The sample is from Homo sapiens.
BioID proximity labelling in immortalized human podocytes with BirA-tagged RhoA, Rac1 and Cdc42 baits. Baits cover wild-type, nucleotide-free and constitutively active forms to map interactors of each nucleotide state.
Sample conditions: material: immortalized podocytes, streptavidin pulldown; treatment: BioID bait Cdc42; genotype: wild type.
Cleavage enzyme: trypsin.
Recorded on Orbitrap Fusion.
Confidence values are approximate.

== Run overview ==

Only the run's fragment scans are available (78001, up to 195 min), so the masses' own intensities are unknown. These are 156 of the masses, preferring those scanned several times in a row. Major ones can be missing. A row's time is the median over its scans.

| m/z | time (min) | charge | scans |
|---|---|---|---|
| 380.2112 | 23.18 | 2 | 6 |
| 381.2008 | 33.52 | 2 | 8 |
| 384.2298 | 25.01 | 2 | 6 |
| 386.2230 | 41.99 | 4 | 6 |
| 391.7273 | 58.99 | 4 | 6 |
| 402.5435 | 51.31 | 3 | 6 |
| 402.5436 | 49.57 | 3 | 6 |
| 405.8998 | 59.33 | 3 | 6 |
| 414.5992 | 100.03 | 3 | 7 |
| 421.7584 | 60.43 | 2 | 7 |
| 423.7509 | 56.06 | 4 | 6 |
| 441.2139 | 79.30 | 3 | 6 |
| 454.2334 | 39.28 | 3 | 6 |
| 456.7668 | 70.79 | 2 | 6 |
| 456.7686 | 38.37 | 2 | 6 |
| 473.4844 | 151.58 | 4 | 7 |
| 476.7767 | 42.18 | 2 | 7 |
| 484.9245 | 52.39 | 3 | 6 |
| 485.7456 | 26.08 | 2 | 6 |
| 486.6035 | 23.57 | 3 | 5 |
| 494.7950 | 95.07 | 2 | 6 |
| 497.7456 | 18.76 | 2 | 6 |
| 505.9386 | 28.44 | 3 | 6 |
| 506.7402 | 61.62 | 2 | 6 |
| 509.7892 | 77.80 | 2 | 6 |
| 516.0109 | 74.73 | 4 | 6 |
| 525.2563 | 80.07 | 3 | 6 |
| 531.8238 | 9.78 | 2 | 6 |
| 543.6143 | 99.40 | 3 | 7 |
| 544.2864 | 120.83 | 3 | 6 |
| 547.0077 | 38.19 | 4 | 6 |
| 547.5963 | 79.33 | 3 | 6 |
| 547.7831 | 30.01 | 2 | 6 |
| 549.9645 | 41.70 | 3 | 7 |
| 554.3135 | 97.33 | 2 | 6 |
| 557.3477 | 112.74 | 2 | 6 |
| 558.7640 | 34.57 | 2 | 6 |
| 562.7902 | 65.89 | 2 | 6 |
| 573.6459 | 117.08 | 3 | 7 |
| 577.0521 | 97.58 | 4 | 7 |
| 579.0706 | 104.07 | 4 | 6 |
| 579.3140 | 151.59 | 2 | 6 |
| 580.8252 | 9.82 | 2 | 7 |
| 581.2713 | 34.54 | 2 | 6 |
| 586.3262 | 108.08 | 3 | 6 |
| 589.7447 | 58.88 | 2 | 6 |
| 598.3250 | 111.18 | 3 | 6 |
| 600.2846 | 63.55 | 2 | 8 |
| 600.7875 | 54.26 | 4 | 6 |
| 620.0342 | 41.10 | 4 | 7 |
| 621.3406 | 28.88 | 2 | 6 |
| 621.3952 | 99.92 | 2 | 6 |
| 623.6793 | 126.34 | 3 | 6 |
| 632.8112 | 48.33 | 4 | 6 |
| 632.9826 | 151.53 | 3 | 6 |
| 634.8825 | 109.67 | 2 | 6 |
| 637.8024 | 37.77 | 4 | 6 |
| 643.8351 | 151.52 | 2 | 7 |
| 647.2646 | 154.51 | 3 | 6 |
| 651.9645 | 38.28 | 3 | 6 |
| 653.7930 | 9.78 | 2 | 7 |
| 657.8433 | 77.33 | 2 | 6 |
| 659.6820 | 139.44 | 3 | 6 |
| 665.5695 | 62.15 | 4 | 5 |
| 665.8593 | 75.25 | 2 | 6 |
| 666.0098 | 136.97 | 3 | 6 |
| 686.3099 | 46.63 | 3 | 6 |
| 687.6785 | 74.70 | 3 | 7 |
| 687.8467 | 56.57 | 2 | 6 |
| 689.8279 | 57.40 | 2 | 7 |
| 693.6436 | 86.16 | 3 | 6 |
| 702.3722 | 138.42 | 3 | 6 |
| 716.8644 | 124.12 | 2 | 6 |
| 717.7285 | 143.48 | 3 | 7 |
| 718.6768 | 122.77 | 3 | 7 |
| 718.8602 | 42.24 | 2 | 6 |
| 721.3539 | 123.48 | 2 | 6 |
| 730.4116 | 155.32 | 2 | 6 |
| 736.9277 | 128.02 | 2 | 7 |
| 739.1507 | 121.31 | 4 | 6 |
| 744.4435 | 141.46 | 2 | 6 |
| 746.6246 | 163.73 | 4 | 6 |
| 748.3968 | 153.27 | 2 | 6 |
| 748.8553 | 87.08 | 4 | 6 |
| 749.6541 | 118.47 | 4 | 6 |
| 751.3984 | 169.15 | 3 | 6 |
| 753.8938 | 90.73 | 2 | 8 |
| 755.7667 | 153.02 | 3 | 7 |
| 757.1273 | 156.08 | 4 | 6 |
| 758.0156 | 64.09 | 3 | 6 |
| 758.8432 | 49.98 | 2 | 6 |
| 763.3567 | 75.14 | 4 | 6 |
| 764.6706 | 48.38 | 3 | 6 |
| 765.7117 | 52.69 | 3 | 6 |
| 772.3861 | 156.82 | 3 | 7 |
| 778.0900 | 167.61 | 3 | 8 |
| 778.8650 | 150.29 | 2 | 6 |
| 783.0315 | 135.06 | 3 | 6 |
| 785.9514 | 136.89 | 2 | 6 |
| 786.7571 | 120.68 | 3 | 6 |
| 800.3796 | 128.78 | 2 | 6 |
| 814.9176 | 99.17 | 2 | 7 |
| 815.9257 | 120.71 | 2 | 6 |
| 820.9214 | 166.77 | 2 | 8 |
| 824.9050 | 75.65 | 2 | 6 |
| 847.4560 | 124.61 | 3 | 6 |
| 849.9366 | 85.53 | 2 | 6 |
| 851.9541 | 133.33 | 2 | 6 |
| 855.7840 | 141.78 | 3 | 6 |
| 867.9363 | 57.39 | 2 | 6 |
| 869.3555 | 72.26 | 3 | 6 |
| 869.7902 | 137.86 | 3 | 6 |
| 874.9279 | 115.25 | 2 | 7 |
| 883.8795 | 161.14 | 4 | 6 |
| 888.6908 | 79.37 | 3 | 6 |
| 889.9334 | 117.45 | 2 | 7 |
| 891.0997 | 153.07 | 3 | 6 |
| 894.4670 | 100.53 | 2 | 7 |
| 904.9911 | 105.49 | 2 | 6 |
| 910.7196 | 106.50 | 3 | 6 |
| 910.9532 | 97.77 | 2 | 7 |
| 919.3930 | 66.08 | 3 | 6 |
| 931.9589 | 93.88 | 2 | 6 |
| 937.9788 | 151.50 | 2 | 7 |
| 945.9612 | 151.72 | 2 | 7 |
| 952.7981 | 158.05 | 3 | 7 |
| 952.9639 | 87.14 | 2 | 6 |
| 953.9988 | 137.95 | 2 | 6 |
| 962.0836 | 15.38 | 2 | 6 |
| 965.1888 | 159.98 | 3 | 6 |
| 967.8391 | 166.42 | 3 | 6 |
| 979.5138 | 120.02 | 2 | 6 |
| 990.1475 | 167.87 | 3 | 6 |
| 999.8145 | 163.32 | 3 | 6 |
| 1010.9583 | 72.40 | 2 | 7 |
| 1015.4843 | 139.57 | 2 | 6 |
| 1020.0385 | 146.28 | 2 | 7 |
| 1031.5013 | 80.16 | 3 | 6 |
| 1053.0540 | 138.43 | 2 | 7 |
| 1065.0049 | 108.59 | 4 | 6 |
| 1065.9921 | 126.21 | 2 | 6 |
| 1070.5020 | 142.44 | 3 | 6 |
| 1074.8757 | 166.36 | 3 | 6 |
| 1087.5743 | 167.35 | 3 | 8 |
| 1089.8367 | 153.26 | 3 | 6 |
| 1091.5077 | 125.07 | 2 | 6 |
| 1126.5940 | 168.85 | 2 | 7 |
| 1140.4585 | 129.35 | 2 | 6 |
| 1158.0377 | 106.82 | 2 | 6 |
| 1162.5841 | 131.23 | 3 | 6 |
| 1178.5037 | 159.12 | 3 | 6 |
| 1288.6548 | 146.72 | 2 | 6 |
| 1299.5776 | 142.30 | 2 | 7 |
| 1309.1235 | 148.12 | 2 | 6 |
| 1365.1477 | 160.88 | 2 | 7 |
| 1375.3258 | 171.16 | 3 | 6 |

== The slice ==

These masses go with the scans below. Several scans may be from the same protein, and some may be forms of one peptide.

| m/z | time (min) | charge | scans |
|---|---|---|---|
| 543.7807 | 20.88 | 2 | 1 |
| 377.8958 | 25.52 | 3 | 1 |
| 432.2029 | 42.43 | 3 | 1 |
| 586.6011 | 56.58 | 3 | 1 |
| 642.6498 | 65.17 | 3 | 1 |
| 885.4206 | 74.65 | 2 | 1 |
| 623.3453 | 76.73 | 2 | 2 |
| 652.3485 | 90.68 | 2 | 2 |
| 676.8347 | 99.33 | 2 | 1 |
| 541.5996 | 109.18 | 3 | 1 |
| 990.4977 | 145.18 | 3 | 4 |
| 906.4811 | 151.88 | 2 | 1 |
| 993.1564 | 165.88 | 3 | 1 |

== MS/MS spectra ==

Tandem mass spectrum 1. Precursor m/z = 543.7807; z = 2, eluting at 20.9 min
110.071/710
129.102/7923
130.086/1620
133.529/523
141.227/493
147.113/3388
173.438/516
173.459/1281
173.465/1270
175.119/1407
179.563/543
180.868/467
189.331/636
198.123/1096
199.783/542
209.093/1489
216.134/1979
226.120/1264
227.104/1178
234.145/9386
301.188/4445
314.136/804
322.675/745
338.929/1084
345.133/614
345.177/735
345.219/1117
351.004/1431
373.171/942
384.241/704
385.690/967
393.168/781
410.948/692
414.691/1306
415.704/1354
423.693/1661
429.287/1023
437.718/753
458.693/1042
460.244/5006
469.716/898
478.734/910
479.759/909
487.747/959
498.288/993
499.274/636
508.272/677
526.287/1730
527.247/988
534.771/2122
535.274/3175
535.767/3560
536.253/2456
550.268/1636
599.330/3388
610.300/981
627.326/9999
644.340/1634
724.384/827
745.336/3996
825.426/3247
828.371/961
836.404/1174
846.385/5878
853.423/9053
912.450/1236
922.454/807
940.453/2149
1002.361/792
Fragment annotation: 147.113 -> y1, 234.145 -> y2, 460.244 -> y4, 384.241 -> b3, 498.288 -> b4, 627.326 -> b5, 724.384 -> b6, 853.423 -> b7, 940.453 -> b8, 129.102 -> y1-H2O, 130.086 -> y1-NH3, 216.134 -> y2-H2O, 345.177 -> y3-H2O, 912.450 -> y8-H2O, 610.300 -> b5-NH3, 836.404 -> b7-NH3, 922.454 -> b8-H2O, 599.330 -> a5, 825.426 -> a7, 534.771 -> precursor-H2O++, 535.274 -> precursor-NH3++, 209.093 -> internal-EP-H2O, 227.104 -> internal-EP, 314.136 -> internal-PES
Putative peptide: RNLNEPESK, 99%

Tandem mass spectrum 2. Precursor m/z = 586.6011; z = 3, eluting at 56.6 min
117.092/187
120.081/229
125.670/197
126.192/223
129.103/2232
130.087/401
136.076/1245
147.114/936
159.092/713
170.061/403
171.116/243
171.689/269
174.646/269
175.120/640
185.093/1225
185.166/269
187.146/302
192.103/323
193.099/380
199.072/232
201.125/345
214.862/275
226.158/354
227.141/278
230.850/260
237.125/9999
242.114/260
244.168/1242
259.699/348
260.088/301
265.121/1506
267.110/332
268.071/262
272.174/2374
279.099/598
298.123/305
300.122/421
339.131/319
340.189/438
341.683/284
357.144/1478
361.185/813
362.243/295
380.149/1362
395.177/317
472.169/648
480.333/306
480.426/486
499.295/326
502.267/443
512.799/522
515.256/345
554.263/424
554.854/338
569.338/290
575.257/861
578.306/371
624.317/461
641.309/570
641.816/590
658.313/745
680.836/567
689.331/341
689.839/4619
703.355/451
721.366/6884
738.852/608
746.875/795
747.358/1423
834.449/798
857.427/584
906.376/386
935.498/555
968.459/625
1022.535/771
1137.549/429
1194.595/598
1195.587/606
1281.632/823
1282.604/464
Fragment annotation: 147.114 -> y1, 362.243 -> y3, 624.317 -> y5, 721.366 -> y6, 361.185 -> y6++, 834.449 -> y7, 935.498 -> y8, 1022.535 -> y9, 1137.549 -> y10, 1194.595 -> y11, 1281.632 -> y12, 641.309 -> y12++, 689.839 -> y13++, 747.358 -> y14++, 265.121 -> b2, 380.149 -> b3, 129.103 -> y1-H2O, 130.087 -> y1-NH3, 703.355 -> y6-H2O, 680.836 -> y13-H2O++, 237.125 -> a2, 185.093 -> internal-PS, 279.099 -> internal-YD, 300.122 -> internal-DPS, 357.144 -> internal-DPSG, 575.257 -> internal-PTC[Carboxymethyl]SK, 136.076 -> imm. Y, 641.816 -> y12++ isotope
Putative peptide: TYDPSGDSTLPTC[Carboxymethyl]SKK, 99%

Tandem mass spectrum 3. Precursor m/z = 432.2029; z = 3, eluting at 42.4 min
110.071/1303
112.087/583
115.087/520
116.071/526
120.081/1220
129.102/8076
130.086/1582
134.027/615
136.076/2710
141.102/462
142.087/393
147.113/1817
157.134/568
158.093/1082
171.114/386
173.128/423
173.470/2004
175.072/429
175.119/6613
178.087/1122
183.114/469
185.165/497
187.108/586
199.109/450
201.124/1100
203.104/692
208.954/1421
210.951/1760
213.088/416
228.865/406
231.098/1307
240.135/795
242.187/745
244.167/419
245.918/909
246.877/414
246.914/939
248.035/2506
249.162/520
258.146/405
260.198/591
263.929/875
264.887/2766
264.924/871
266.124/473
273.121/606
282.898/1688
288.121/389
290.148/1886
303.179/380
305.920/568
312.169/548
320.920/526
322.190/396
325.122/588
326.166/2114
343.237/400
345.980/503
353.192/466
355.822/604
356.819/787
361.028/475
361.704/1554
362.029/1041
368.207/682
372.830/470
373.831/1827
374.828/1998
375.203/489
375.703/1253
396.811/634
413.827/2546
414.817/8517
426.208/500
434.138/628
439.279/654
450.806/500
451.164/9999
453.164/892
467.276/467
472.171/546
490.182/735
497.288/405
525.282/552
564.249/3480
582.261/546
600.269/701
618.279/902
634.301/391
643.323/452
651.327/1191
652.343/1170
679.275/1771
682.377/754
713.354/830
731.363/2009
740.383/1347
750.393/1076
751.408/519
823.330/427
Fragment annotation: 175.119 -> y1, 290.148 -> y2, 451.164 -> y3, 564.249 -> y4, 679.275 -> y5, 823.330 -> y7, 242.187 -> b2, 343.237 -> b3, 731.363 -> b7, 158.093 -> y1-NH3, 273.121 -> y2-NH3, 434.138 -> y3-NH3, 582.261 -> y10-H2O++, 713.354 -> b7-H2O, 426.208 -> precursor-H2O+++, 288.121 -> internal-TEG, 112.087 -> imm. R-NH3
Putative peptide: LKTEGSDLC[Carboxymethyl]DR, 98%

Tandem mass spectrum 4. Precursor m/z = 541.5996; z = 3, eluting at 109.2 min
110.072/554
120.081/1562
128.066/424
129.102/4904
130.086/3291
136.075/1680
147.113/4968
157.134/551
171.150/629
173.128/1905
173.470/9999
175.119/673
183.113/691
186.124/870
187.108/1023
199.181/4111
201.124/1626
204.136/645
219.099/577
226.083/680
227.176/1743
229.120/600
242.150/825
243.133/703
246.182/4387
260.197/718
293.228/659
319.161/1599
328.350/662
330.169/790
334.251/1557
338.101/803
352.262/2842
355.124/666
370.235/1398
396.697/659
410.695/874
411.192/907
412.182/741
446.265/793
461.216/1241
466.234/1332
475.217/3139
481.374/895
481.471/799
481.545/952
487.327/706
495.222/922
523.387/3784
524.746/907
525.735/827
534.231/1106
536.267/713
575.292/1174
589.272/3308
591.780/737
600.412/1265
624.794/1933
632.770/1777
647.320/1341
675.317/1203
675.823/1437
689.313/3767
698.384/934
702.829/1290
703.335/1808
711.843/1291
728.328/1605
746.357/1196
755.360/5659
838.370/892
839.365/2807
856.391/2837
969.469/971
Fragment annotation: 147.113 -> y1, 246.182 -> y2, 446.265 -> y4, 575.292 -> y5, 534.231 -> y9++, 647.320 -> y11++, 711.843 -> y12++, 755.360 -> y13++, 201.124 -> b2, 330.169 -> b3, 129.102 -> y1-H2O, 130.086 -> y1-NH3, 702.829 -> y12-H2O++, 703.335 -> y12-NH3++, 746.357 -> y13-H2O++, 183.113 -> b2-H2O, 173.128 -> a2
Putative peptide: LSELLPEEVEAEVK plus a calcium ion in place of two protons (+37.947 Da), site not determined, 90%

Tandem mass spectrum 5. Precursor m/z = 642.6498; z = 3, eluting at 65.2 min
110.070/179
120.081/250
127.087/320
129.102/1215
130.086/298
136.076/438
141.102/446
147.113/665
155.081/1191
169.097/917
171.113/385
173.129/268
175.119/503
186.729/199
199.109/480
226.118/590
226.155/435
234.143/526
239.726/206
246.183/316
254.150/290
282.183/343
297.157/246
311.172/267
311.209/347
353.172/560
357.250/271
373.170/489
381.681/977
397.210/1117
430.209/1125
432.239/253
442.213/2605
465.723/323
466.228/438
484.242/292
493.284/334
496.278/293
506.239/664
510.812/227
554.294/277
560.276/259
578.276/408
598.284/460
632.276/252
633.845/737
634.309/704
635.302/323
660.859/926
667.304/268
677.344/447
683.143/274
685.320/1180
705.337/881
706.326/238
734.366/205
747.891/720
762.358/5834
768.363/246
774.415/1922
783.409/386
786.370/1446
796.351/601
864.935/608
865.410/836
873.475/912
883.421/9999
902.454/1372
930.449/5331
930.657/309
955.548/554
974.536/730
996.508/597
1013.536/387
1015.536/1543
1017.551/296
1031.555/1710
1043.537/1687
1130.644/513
Fragment annotation: 147.113 -> y1, 234.143 -> y2, 397.210 -> y3, 199.109 -> y3++, 484.242 -> y4, 598.284 -> y5, 685.320 -> y6, 786.370 -> y7, 883.421 -> y8, 442.213 -> y8++, 996.508 -> y9, 506.239 -> b4, 705.337 -> b6, 353.172 -> b6++, 762.358 -> b7, 381.681 -> b7++, 430.209 -> b8++, 930.449 -> b9, 465.723 -> b9++, 1043.537 -> b10, 129.102 -> y1-H2O, 130.086 -> y1-NH3, 466.228 -> y4-H2O, 667.304 -> y6-H2O, 865.410 -> y8-H2O, 373.170 -> b7-NH3++, 677.344 -> a6, 734.366 -> a7, 902.454 -> a9, 1015.536 -> a10, 127.087 -> internal-GP-CO, 141.102 -> internal-PA-CO, 155.081 -> internal-GP, 169.097 -> internal-PA, 226.118 -> internal-AGP, 282.183 -> internal-PAI, 297.157 -> internal-AGPA, 120.081 -> imm. F, 136.076 -> imm. Y
Putative peptide: RFSDQAGPAIPTSNSYSK, 99%

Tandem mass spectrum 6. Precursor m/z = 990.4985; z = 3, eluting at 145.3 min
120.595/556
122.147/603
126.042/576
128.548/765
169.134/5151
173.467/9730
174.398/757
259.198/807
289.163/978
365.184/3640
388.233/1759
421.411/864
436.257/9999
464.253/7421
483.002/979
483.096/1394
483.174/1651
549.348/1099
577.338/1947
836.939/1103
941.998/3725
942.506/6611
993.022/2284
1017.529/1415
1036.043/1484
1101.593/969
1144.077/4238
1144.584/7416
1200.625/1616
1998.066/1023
Fragment annotation: nothing assigned
Putative peptide: no confident match

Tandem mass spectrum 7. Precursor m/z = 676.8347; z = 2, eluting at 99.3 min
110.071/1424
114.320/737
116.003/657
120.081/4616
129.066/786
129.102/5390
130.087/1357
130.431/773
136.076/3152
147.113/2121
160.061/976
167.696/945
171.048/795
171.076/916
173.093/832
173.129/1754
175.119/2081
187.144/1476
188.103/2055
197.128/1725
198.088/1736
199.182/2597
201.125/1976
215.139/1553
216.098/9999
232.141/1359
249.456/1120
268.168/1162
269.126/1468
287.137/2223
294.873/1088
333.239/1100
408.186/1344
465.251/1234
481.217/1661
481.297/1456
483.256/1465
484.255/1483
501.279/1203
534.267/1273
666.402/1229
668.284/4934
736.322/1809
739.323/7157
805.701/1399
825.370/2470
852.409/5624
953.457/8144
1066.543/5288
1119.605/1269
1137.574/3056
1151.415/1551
Fragment annotation: 175.119 -> y1, 232.141 -> y2, 668.284 -> y5, 739.323 -> y6, 852.409 -> y7, 953.457 -> y8, 1066.543 -> y9, 1137.574 -> y10, 216.098 -> b2, 287.137 -> b3, 198.088 -> b2-H2O, 269.126 -> b3-H2O, 483.256 -> b5-H2O, 188.103 -> a2, 173.093 -> internal-TA, 187.144 -> internal-LT-CO, 197.128 -> internal-LT-H2O, 215.139 -> internal-LT, 120.081 -> imm. F
Putative peptide: NTALTLAC[Carboxymethyl]FQGR, 99%

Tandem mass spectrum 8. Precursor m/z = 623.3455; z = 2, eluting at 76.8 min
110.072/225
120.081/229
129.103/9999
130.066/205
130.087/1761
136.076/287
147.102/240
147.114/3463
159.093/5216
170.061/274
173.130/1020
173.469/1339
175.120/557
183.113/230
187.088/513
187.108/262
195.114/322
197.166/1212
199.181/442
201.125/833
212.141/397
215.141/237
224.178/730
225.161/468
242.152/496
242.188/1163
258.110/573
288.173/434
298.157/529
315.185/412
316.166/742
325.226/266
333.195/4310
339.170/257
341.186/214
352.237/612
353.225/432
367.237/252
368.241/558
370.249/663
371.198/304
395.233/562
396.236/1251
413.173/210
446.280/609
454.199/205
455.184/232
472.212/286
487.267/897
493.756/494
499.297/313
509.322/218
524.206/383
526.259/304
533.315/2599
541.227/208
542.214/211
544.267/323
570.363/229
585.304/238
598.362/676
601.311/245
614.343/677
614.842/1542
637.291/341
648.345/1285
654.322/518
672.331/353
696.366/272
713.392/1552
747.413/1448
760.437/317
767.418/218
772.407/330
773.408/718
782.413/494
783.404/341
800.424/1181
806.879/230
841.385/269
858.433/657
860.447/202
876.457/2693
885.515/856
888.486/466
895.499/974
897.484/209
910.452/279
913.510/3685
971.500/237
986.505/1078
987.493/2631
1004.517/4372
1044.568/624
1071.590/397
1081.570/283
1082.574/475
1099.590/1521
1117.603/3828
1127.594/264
Fragment annotation: 147.114 -> y1, 333.195 -> y2, 446.280 -> y3, 533.315 -> y4, 648.345 -> y5, 747.413 -> y6, 876.457 -> y7, 1004.517 -> y8, 1117.603 -> y9, 242.188 -> b2, 370.249 -> b3, 499.297 -> b4, 598.362 -> b5, 713.392 -> b6, 800.424 -> b7, 913.510 -> b8, 1099.590 -> b9, 129.103 -> y1-H2O, 130.087 -> y1-NH3, 315.185 -> y2-H2O, 316.166 -> y2-NH3, 986.505 -> y8-H2O, 987.493 -> y8-NH3, 493.756 -> y8-H2O++, 224.178 -> b2-H2O, 225.161 -> b2-NH3, 352.237 -> b3-H2O, 353.225 -> b3-NH3, 696.366 -> b6-NH3, 782.413 -> b7-H2O, 783.404 -> b7-NH3, 895.499 -> b8-H2O, 1082.574 -> b9-NH3, 885.515 -> a8, 1071.590 -> a9, 614.343 -> precursor-H2O++, 614.842 -> precursor-NH3++, 173.130 -> internal-SL-CO, 183.113 -> internal-SL-H2O, 201.125 -> internal-SL, 242.152 -> internal-LQ, 258.110 -> internal-QE, 371.198 -> internal-LQE, 472.212 -> internal-QEVD, 159.093 -> imm. W
Putative peptide: KLQEVDSLWK, 99%

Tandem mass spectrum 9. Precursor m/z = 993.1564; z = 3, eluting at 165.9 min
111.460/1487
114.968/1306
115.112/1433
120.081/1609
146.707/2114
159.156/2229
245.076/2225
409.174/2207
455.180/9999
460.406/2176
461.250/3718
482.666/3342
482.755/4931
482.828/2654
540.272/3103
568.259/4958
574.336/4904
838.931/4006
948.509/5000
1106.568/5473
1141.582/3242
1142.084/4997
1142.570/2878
Fragment annotation: 461.250 -> y4, 574.336 -> y5, 948.509 -> y9, 1141.582 -> y21++, 455.180 -> b4, 568.259 -> b5, 540.272 -> a5, 120.081 -> imm. F, 1142.084 -> y21++ isotope
Putative peptide: [Gln->pyro-Glu]-QVEDLQATFSSIHSFQDLSSSILAQSR, 60%

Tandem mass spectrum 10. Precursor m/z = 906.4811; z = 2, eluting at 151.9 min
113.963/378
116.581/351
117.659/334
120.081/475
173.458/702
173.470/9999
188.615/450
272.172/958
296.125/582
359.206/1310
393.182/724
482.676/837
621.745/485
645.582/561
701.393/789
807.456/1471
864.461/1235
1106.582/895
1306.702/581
Fragment annotation: 272.172 -> y2, 359.206 -> y3, 701.393 -> y6, 864.461 -> y7, 1106.582 -> y9, 1306.702 -> y11, 807.456 -> y14++, 296.125 -> b3, 393.182 -> b4
Putative peptide: [Gln->pyro-Glu]-QSPPLSLEIYQTLSPR, 99%

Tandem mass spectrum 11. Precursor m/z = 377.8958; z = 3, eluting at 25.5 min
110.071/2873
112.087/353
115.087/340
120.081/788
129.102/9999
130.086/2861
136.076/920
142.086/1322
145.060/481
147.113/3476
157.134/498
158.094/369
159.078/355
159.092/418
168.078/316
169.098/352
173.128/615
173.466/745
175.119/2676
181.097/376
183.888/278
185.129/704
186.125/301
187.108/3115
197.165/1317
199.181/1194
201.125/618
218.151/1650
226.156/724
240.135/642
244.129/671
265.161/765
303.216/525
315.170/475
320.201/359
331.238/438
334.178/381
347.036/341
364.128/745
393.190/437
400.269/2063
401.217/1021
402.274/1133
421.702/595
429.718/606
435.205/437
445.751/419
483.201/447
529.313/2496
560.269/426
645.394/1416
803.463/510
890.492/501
Fragment annotation: 147.113 -> y1, 218.151 -> y2, 331.238 -> y3, 402.274 -> y4, 645.394 -> y6, 803.463 -> y8, 890.492 -> y9, 445.751 -> y9++, 129.102 -> y1-H2O, 130.086 -> y1-NH3, 201.125 -> y2-NH3, 315.170 -> internal-GK[Carboxymethyl]A
Putative peptide: KISGTGK[Carboxymethyl]ALAK, 75%

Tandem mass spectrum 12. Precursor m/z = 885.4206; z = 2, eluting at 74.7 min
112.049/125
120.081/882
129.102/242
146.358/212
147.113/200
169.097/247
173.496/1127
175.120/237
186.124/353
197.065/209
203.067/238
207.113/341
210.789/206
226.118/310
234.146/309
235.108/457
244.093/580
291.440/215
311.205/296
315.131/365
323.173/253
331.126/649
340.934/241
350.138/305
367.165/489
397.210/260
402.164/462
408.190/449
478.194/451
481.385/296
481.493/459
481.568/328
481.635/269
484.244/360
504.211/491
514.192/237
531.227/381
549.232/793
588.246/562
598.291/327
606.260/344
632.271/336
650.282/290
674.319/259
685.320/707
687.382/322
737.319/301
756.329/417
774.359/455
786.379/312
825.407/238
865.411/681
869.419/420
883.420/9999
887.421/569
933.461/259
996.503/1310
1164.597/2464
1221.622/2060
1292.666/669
Relative to scan 5, this peptide measures about 156.10 Da lighter. The peaks in common include scan 5's y2, y3, y4, y5, y6, y7, y8 and y9. Shifted by that mass: scan 5's b4 to 350.138 (b3 here), b6 to 549.232 (b5 here), b7 to 606.260 (b6 here), b9 to 774.359 (b8 here), b10 to 887.421 (b9 here).
Fragment annotation: 147.113 -> y1, 234.146 -> y2, 397.210 -> y3, 484.244 -> y4, 598.291 -> y5, 685.320 -> y6, 786.379 -> y7, 883.420 -> y8, 996.503 -> y9, 1164.597 -> y11, 1221.622 -> y12, 1292.666 -> y13, 235.108 -> b2, 350.138 -> b3, 478.194 -> b4, 549.232 -> b5, 606.260 -> b6, 774.359 -> b8, 887.421 -> b9, 129.102 -> y1-H2O, 865.411 -> y8-H2O, 531.227 -> b5-H2O, 588.246 -> b6-H2O, 756.329 -> b8-H2O, 869.419 -> b9-H2O, 207.113 -> a2, 169.097 -> internal-PA, 203.067 -> internal-SD, 226.118 -> internal-AGP, 244.093 -> internal-DQ, 315.131 -> internal-DQA, 331.126 -> internal-SDQ, 402.164 -> internal-SDQA, 650.282 -> internal-PTSNSY, 120.081 -> imm. F
Putative peptide: FSDQAGPAIPTSNSYSK, 99%

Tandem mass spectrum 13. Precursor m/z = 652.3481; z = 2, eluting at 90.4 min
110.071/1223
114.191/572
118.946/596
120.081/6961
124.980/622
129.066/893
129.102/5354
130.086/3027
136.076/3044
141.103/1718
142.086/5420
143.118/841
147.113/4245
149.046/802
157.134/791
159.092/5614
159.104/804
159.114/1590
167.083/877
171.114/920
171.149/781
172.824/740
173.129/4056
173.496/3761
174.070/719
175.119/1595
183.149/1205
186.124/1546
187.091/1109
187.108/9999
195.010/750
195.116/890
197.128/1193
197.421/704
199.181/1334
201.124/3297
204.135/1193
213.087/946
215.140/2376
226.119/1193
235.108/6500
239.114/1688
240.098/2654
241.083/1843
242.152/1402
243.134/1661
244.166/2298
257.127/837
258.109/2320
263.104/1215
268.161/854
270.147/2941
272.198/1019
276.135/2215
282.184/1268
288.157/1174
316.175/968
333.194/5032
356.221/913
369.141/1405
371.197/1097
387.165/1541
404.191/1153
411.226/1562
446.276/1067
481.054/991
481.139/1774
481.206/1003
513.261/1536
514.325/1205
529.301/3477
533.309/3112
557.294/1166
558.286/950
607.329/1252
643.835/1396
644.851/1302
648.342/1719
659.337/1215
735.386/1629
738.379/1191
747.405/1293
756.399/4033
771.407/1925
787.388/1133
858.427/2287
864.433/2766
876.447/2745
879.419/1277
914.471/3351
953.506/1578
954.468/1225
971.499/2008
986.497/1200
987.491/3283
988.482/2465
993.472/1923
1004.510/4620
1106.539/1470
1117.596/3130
Relative to scan 8, this peptide measures about 58.01 Da heavier. Recurring here: scan 8's y2, y3, y4, y5, y6, y7, y8 and y9. Moved by the same mass: scan 8's b4 to 557.294, b7 to 858.427, b8 to 971.499.
Fragment annotation: 147.113 -> y1, 333.194 -> y2, 446.276 -> y3, 533.309 -> y4, 648.342 -> y5, 747.405 -> y6, 876.447 -> y7, 1004.510 -> y8, 1117.596 -> y9, 557.294 -> b4, 858.427 -> b7, 971.499 -> b8, 129.102 -> y1-H2O, 130.086 -> y1-NH3, 986.497 -> y8-H2O, 987.491 -> y8-NH3, 282.184 -> b2-H2O, 411.226 -> b3-NH3, 953.506 -> b8-H2O, 954.468 -> b8-NH3, 159.114 -> a1, 272.198 -> a2, 529.301 -> a4, 643.835 -> precursor-NH3++, 159.092 -> imm. W
Putative peptide: K[Carboxymethyl]LQEVDSLWK, 75%

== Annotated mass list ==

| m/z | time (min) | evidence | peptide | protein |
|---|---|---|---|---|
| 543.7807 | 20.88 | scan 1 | RNLNEPESK | MARK2 |
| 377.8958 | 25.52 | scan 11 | KISGTGK[Carboxymethyl]ALAK (uncertain) | NOP58, if the peptide is right |
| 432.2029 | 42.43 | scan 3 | LKTEGSDLC[Carboxymethyl]DR | RPN1 |
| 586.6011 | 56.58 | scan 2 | TYDPSGDSTLPTC[Carboxymethyl]SKK | NOP58 |
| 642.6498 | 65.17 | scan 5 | RFSDQAGPAIPTSNSYSK | a variant or close relative of MARK2 |
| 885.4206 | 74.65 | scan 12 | FSDQAGPAIPTSNSYSK | a variant or close relative of MARK2 |
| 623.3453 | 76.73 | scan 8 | KLQEVDSLWK | NOP58 |
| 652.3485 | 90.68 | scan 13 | K[Carboxymethyl]LQEVDSLWK (uncertain) | NOP58, if the peptide is right |
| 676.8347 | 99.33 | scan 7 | NTALTLAC[Carboxymethyl]FQGR | ANKRD17 (or a close relative) |
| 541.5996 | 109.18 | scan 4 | LSELLPEEVEAEVK with a calcium ion in place of two protons (+37.947 Da); the site is not settled | NOP58 |
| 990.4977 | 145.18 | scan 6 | unassigned | - |
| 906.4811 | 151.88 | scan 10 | [Gln->pyro-Glu]-QSPPLSLEIYQTLSPR | STIM2 |
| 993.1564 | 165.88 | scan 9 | [Gln->pyro-Glu]-QVEDLQATFSSIHSFQDLSSSILAQSR (uncertain) | PLIN3, if the peptide is right |

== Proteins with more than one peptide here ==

- Scans 1, 5 and 12: 3 peptides of Serine/threonine-protein kinase MARK2 (MARK2, Q7KZI7) or of its close relatives.
- Scans 2, 4 and 8: 3 peptides of Nucleolar protein 58 (NOP58, Q9Y2X3). These scans cover residues 21-30, 222-235 and 427-442 of its 529 residues. Scans 11 and 13 may belong here too.